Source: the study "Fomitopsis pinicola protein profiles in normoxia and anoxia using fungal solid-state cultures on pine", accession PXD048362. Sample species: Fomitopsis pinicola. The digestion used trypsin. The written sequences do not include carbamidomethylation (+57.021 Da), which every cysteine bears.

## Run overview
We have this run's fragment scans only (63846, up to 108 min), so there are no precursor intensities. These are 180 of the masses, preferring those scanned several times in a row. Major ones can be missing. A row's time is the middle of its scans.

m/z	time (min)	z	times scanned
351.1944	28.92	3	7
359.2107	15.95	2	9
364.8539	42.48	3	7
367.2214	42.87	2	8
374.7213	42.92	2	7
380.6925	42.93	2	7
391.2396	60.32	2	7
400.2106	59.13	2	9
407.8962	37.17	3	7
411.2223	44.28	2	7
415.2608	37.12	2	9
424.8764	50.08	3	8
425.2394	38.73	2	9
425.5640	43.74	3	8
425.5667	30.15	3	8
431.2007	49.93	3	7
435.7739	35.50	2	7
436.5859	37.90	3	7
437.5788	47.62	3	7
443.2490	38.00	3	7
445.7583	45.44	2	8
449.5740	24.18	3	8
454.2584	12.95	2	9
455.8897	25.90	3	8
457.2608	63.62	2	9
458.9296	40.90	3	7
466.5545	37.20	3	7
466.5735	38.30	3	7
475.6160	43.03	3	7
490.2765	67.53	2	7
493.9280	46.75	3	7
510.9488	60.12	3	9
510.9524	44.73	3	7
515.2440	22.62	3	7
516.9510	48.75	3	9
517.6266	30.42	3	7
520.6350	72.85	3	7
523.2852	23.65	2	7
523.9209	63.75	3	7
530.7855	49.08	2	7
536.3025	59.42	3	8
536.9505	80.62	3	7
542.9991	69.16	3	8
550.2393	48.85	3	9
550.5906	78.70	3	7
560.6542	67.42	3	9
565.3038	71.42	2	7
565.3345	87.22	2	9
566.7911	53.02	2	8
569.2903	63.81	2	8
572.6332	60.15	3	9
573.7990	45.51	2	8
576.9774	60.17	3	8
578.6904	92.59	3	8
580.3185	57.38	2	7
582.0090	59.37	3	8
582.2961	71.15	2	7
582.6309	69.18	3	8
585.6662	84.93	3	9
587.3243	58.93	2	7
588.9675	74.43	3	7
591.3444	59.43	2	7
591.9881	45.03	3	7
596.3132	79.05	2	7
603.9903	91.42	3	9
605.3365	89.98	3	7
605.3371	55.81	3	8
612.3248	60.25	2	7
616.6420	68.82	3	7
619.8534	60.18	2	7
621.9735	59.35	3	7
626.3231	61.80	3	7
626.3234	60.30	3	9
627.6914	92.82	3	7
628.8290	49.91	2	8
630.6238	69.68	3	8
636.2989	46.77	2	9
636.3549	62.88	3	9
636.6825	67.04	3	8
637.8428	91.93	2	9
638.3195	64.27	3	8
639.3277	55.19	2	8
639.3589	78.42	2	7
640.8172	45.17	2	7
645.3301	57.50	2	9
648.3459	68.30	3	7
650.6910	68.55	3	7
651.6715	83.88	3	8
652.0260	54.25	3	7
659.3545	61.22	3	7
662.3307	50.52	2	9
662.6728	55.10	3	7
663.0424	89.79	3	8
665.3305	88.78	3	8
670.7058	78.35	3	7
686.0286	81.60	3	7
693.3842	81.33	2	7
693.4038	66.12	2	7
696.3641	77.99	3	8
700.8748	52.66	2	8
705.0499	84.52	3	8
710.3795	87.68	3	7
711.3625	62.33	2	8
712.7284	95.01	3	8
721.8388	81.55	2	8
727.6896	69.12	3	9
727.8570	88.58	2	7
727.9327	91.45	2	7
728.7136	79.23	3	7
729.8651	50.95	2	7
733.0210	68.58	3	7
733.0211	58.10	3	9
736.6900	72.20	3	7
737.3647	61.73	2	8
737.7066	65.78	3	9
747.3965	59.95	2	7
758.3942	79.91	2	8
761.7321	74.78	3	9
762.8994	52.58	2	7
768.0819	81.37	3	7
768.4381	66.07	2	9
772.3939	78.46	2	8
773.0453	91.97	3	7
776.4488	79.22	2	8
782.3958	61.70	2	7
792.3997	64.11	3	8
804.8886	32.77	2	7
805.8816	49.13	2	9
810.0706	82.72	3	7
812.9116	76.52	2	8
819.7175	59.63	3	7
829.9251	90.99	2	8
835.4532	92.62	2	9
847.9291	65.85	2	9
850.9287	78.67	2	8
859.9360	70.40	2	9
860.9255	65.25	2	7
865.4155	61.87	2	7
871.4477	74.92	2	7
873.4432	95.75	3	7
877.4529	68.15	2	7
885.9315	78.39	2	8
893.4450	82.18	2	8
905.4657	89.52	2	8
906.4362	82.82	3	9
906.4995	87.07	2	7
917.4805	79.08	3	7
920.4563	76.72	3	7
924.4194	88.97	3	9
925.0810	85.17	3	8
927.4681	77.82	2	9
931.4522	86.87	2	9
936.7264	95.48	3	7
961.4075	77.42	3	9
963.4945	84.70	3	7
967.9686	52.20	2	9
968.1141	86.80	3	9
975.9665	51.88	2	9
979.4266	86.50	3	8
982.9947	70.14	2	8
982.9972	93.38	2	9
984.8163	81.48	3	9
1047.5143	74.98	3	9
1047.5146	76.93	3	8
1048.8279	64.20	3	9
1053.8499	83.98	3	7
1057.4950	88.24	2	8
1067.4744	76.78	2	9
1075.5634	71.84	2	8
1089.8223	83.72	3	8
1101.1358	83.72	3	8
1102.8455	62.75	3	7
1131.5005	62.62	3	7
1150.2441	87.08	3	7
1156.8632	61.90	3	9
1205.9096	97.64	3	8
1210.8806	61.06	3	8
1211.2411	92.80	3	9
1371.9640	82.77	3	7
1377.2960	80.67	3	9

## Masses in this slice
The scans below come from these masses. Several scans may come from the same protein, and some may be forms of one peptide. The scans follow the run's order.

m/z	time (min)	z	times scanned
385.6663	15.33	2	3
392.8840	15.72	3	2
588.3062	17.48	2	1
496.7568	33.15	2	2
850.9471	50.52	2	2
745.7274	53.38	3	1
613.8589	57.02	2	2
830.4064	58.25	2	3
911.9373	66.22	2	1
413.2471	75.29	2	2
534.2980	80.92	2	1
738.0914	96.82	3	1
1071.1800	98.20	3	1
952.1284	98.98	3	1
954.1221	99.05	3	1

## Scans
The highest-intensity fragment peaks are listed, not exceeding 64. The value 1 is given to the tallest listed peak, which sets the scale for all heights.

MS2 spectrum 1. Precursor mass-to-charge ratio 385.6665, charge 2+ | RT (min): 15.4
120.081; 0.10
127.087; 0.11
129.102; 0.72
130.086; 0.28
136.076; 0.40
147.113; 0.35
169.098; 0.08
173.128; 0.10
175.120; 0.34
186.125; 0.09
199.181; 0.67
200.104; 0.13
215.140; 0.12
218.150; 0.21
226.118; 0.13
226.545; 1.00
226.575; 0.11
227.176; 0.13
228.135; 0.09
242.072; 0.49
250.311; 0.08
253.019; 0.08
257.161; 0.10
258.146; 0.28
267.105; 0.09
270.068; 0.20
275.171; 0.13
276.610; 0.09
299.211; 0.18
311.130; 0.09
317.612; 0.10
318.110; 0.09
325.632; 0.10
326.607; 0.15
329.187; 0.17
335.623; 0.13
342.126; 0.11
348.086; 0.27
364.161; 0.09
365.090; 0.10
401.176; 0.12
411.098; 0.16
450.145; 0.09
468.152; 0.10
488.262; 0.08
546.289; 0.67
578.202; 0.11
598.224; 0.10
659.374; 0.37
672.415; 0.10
Assignment: no confident match

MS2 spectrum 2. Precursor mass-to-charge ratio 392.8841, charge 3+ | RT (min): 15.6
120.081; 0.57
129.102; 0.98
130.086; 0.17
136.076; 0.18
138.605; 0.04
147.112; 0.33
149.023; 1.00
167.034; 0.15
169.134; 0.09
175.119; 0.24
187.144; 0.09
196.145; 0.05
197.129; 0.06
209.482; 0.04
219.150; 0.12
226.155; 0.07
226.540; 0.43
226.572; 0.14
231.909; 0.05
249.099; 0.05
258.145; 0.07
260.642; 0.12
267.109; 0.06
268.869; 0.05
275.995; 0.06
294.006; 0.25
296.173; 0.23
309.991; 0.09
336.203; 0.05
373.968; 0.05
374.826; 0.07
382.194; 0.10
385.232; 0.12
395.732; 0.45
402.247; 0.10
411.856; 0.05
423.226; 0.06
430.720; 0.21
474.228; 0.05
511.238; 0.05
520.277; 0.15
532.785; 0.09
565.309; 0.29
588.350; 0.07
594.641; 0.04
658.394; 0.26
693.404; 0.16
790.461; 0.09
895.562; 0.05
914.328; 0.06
Assignment: ITGDPKYVQR
Confidence in the match: 90%
Close rivals: n/a
Fragment matches: 395.732: y6++, 565.309: y4, 175.119: y1, 136.076: imm. Y, 693.404: y5, 402.247: y3, 790.461: y6, 187.144: a2, 197.129: b2-H2O

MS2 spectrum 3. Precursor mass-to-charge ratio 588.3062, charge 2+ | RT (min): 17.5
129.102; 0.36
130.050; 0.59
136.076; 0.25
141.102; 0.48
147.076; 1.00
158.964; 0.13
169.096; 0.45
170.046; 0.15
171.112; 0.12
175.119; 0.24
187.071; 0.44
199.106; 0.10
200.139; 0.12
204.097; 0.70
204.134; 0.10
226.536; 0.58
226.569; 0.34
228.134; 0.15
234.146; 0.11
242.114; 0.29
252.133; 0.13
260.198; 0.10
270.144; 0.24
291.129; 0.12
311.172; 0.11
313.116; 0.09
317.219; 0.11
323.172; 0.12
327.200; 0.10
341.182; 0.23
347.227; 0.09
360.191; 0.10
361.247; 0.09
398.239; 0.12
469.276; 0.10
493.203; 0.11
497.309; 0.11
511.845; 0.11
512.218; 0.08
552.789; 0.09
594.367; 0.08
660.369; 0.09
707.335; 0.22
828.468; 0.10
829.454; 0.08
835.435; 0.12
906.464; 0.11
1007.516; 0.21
Assignment: APTAKPVYGSGQ
Confidence in the match: 99%
Close rivals: n/a
Fragment matches: 147.076: y1, 204.097: y2, 130.050: y1-NH3, 141.102: a2, 169.096: b2, 187.071: y2-NH3, 136.076: imm. Y, 270.144: b3, 341.182: b4, 707.335: y7, 1007.516: y10, 252.133: b3-H2O, 398.239: PTAK internal, 171.112: PT-CO internal, 323.172: b4-H2O, 291.129: y3, 835.435: y8, 200.139: AK internal, 906.464: y9, 493.203: y5-H2O, 828.468: b8, 360.191: PVY internal, 199.106: PT internal, 469.276: b5, 552.789: y11++

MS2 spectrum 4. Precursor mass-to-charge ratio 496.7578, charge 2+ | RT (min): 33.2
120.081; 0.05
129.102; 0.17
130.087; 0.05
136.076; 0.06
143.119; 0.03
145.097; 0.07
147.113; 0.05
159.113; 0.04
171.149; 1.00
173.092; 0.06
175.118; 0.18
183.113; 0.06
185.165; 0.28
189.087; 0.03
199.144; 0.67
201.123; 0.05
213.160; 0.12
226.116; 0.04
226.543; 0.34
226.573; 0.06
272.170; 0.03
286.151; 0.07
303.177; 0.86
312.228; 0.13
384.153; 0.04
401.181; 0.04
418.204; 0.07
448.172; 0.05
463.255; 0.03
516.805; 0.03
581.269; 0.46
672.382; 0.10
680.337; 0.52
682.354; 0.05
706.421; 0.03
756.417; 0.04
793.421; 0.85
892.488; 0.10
Assignment: unidentified
Several fragments fit a peptide of similar m/z: VVIVYDQR, 2+, precursor 496.28. Ions: 175.118: y1, 199.144: b2, 303.177: y2, 312.228: b3, 418.204: y3, 581.269: y4, 680.337: y5, 793.421: y6, 892.488: y7

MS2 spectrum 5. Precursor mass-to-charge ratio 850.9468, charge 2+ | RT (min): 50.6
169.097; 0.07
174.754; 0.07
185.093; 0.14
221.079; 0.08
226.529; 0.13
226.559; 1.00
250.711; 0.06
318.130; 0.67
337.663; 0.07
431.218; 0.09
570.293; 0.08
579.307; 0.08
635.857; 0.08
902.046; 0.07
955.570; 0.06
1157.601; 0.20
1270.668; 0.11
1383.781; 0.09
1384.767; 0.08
Assignment: APTAKPVYGSGQILPSD
Confidence in the match: 90%
Close rivals: n/a
Fragment matches: 318.130: y3, 1157.601: b12, 185.093: PS internal, 1270.668: b13, 431.218: y4, 1383.781: b14, 570.293: b12-H2O++, 221.079: y2, 579.307: b12++, 635.857: b13++, 169.097: b2

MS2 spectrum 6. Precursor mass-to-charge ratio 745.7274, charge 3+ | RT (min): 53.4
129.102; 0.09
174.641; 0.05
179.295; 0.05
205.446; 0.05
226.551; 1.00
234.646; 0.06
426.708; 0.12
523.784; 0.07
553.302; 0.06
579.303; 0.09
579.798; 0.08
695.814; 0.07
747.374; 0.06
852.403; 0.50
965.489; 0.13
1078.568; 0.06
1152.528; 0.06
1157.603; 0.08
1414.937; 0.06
Relative to scan 5, this peptide measures about 534.28 Da heavier. The peaks in common include scan 5's b12 and b12++. Moved by the same mass: scan 5's y3 to 852.403 (y8 here), y4 to 965.489 (y9 here).
Assignment: APTAKPVYGSGQILPSDTSAFK
Confidence in the match: 60%
Close rivals: other 40%
Fragment matches: 852.403: y8, 965.489: y9, 426.708: y8++, 129.102: y1-H2O, 579.303: b12++, 1157.603: b12, 553.302: y5, 1078.568: y10

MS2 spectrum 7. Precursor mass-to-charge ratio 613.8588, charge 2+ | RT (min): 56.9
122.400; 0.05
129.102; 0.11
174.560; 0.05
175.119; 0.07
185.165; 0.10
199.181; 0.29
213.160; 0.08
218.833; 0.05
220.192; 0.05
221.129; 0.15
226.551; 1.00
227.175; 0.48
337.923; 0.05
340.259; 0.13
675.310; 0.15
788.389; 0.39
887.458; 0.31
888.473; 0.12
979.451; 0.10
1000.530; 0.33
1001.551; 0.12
Assignment: LLLEGPTATGVR
Confidence in the match: 90%
Close rivals: n/a
Fragment matches: 227.175: b2, 887.458: y9, 199.181: a2, 340.259: b3, 175.119: y1

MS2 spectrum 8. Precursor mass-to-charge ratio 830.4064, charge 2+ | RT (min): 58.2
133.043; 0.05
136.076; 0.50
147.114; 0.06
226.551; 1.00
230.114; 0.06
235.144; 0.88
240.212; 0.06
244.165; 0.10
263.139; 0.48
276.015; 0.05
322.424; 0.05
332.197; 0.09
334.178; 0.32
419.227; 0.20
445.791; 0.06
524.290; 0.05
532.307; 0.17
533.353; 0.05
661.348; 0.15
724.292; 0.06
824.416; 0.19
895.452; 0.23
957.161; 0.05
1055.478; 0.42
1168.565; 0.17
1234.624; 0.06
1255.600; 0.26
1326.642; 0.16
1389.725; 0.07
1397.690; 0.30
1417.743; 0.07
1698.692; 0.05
Assignment: YVAASLCAYELSGQK
Confidence in the match: 99%
Close rivals: n/a
Fragment matches: 235.144: a2, 136.076: imm. Y, 263.139: b2, 1055.478: y9, 334.178: b3, 1397.690: y13, 1255.600: y11, 895.452: y8, 419.227: y4, 824.416: y7, 1168.565: y10, 532.307: y5, 1326.642: y12, 661.348: y6, 332.197: y3, 230.114: AAS internal, 147.114: y1, 133.043: imm. C(cam)

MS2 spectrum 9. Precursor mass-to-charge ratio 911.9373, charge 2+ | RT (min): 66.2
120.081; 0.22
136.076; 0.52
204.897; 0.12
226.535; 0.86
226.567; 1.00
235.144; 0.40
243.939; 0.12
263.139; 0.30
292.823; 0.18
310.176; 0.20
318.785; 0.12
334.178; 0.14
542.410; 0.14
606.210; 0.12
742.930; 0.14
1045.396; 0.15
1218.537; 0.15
Compared with scan 8, the neutral mass is about 163.06 Da heavier. Recurring here: that scan's b2 and b3. Moved by the same mass: that scan's y1 to 310.176 (y2 here), y9 to 1218.537 (y10 here).
Assignment: YVAASLCAYELSGQKY
Confidence in the match: 85%
Close rivals: other 15%
Fragment matches: 136.076: imm. Y, 235.144: a2, 263.139: b2, 310.176: y2, 1218.537: y10, 334.178: b3

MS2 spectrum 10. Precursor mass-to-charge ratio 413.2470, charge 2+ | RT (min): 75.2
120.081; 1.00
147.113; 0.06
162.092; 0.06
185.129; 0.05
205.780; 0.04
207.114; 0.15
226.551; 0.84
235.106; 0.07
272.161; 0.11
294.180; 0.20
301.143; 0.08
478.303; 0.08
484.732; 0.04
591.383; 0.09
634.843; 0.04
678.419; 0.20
Assignment: FSLALFK
Confidence in the match: 99%
Close rivals: n/a
Fragment matches: 120.081: imm. F, 294.180: y2, 678.419: y6, 207.114: a2, 272.161: SLA internal, 591.383: y5, 478.303: y4, 235.106: b2, 147.113: y1, 185.129: LA internal

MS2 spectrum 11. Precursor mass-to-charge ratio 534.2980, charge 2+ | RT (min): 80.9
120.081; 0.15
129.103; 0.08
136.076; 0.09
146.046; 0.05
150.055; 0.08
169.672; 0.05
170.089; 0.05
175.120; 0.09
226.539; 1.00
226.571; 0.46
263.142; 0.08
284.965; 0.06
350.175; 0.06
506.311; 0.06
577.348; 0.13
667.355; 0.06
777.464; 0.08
Assignment: no confident match

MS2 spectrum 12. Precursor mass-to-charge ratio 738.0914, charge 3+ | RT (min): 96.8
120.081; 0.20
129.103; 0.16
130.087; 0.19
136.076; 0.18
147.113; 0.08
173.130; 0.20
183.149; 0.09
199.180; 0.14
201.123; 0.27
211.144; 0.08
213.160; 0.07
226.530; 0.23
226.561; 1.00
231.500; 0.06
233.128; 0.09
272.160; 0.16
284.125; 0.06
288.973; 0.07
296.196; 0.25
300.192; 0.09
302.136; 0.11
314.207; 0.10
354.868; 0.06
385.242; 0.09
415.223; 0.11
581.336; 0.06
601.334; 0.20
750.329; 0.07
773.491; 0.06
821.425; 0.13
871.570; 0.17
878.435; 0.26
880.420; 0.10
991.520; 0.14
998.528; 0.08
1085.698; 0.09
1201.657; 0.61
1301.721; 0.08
Assignment: ISLAIDSVLVPLLGPGGKYDGK
Confidence in the match: 90%
Close rivals: n/a
Fragment matches: 1201.657: y12, 201.123: b2, 878.435: y9, 296.196: b3-H2O, 601.334: y12++, 173.130: a2, 130.087: y1-NH3, 136.076: imm. Y, 272.160: SLA internal, 129.103: y1-H2O, 991.520: y10, 821.425: y8, 302.136: y3-NH3, 314.207: b3, 300.192: SVL internal, 385.242: b4, 183.149: PL-CO internal, 211.144: PL internal, 147.113: y1, 213.160: VL internal

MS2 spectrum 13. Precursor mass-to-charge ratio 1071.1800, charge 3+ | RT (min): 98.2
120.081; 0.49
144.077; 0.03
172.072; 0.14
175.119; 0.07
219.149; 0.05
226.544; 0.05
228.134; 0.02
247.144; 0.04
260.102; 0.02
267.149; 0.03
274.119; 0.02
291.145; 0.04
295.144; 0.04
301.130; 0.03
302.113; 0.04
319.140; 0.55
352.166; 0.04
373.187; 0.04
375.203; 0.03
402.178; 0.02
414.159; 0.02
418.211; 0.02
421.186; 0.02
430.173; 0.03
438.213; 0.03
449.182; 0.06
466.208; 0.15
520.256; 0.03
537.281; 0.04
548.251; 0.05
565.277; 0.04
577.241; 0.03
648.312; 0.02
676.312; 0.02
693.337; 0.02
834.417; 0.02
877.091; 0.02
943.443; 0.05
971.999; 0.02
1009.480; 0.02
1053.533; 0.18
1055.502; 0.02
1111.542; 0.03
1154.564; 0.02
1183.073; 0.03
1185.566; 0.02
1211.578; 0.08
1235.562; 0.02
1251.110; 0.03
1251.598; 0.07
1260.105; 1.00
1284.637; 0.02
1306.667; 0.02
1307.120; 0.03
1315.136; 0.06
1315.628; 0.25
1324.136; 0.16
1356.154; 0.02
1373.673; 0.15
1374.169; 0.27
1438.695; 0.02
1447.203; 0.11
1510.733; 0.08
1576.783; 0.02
Assignment: NGFFVQPGGSDYYLRPEVLESNFYAWR
Confidence in the match: 99%
Close rivals: n/a
Fragment matches: 1260.105: y21++, 319.140: b3, 120.081: imm. F, 1374.169: y23++ isotope, 1315.628: y22-NH3++, 1053.533: y16++, 1324.136: y22++, 466.208: b4, 1373.673: y23++, 172.072: b2, 1447.203: y24++, 1211.578: y20++, 1510.733: y12, 1251.598: y21-NH3++, 175.119: y1, 449.182: b4-NH3, 1315.136: y22-H2O++, 548.251: b5-NH3, 219.149: FV-CO internal, 943.443: y7, 291.145: a3, 565.277: b5, 352.166: GFF internal, 247.144: FV internal, 302.113: b3-NH3, 295.144: FF internal, 537.281: a5, 1183.073: y19++, 1251.110: y21-H2O++, 301.130: b3-H2O, 144.077: a2, 438.213: a4, 375.203: FVQ internal, 267.149: FF-CO internal, 1284.637: y10, 421.186: YAW internal, 676.312: b6-NH3, 228.134: VQ internal, 971.999: y15++, 414.159: PGGSD internal, 1154.564: y18++, 693.337: b6, 1185.566: y9, 1438.695: y24-NH3++

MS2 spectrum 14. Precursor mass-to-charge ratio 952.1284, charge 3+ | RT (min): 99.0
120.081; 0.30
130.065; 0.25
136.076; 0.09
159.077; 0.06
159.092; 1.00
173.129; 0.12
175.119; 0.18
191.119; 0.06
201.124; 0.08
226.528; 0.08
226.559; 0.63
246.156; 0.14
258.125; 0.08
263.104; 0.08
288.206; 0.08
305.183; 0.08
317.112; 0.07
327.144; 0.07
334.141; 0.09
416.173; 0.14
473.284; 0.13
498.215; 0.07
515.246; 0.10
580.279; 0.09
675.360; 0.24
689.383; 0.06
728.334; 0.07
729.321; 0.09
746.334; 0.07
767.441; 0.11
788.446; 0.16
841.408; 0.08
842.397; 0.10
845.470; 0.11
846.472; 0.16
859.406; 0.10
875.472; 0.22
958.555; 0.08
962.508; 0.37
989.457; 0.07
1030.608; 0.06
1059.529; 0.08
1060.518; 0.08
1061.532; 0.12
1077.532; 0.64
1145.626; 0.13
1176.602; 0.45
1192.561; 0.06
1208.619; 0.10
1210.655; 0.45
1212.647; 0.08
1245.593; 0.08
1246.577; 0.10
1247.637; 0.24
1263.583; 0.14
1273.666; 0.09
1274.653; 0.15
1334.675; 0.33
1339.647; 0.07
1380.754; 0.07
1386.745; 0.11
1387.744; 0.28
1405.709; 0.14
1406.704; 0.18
Assignment: LSNTDNTLFADAWASAVDSSIW[Oxidation]NLAR
Confidence in the match: 90%
Close rivals: n/a
Fragment matches: 159.092: imm. W, 1077.532: b10, 1176.602: y10, 962.508: y8, 1334.675: y12, 120.081: imm. F, 675.360: y5, 1247.637: y11, 875.472: y7, 1406.704: y13 isotope, 175.119: y1, 788.446: y6, 1405.709: y13, 246.156: y2, 1263.583: b12, 473.284: y4, 173.129: a2, 842.397: b8-NH3, 859.406: b8, 1246.577: b12-NH3, 334.141: FAD internal, 841.408: b8-H2O, 201.124: b2, 1060.518: y9-NH3, 258.125: AW internal, 1245.593: b12-H2O, 746.334: b7, 989.457: b9-NH3, 1192.561: b11, 159.077: AS internal

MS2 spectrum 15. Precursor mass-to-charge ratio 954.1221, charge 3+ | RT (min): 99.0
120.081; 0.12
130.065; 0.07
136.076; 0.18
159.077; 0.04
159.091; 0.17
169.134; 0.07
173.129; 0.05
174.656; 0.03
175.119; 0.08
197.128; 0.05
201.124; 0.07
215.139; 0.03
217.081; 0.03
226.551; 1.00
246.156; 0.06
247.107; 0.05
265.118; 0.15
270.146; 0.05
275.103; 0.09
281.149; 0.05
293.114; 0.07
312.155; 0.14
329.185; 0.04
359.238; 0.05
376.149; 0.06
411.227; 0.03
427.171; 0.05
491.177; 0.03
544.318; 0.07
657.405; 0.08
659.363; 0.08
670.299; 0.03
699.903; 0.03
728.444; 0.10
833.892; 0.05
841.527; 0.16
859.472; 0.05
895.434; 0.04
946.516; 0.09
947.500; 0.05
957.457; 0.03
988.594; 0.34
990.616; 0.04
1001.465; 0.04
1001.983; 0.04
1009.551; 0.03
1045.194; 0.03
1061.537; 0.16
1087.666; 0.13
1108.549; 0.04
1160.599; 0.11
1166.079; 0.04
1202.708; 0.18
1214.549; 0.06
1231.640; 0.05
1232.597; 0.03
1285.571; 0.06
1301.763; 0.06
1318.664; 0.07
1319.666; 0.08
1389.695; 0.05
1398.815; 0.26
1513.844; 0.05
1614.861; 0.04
Compared with scan 14, this peptide measures about 5.98 Da heavier. The peaks in common include scan 14's b2, y1 and y2.
Assignment: LSNTDNTLFADAWASAVDSSIWNLAR with a sodium ion in place of a proton (+21.982 Da) (unlocalised)
Confidence in the match: 90%
Close rivals: n/a
Fragment matches: 159.091: imm. W, 1061.537: y9, 120.081: imm. F, 1160.599: y10, 946.516: y8, 659.363: y5, 1319.666: y12 isotope, 175.119: y1, 1318.664: y12, 201.124: b2, 246.156: y2, 1214.549: b11, 1285.571: b12, 1231.640: y11, 859.472: y7, 1389.695: y13, 173.129: a2, 359.238: y3, 1108.549: y20++, 1001.465: y18++

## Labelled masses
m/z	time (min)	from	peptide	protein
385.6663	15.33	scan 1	unknown	-
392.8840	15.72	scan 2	ITGDPKYVQR	alpha-1,2-Mannosidase (S8E667)
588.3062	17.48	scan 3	APTAKPVYGSGQ	alpha-1,2-Mannosidase (S8E667)
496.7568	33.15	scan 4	unknown	-
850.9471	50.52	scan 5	APTAKPVYGSGQILPSD	alpha-1,2-Mannosidase (S8E667)
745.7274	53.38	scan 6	APTAKPVYGSGQILPSDTSAFK (uncertain)	alpha-1,2-Mannosidase (S8E667), if the peptide is right
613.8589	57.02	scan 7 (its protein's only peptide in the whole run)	LLLEGPTATGVR	Nuclear protein DGCR14 (A0A165UND0) (rests on one peptide)
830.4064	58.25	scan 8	YVAASLCAYELSGQK	alpha-1,2-Mannosidase (S8E667)
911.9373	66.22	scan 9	YVAASLCAYELSGQKY	alpha-1,2-Mannosidase (S8E667)
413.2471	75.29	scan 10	FSLALFK	Thioredoxin-like fold domain-containing protein (S8E0R1)
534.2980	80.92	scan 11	unknown	-
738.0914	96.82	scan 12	ISLAIDSVLVPLLGPGGKYDGK	Thioredoxin-like fold domain-containing protein (S8E0R1)
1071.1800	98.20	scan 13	NGFFVQPGGSDYYLRPEVLESNFYAWR	alpha-1,2-Mannosidase (S8E667)
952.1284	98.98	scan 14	LSNTDNTLFADAWASAVDSSIW[Oxidation]NLAR	alpha-1,2-Mannosidase (S8E667)
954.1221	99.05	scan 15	LSNTDNTLFADAWASAVDSSIWNLAR and a sodium ion in place of a proton (+21.982 Da), position not fixed by the fragments	alpha-1,2-Mannosidase (S8E667)

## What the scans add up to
- Scans 2, 3, 5, 8, 9, 13, 14 and 15: 7 peptides of alpha-1,2-Mannosidase (FOMPIDRAFT_59833, S8E667, Fomitopsis schrenkii). These scans cover residues 107-122, 238-263, 360-396 and 469-485 of its 517 residues. Scan 6 may belong here too.
- Scans 10 and 12: 2 peptides of Thioredoxin-like fold domain-containing protein (FOMPIDRAFT_1037320, S8E0R1, Fomitopsis schrenkii). These scans cover residues 36-57 and 94-100 of its 205 residues.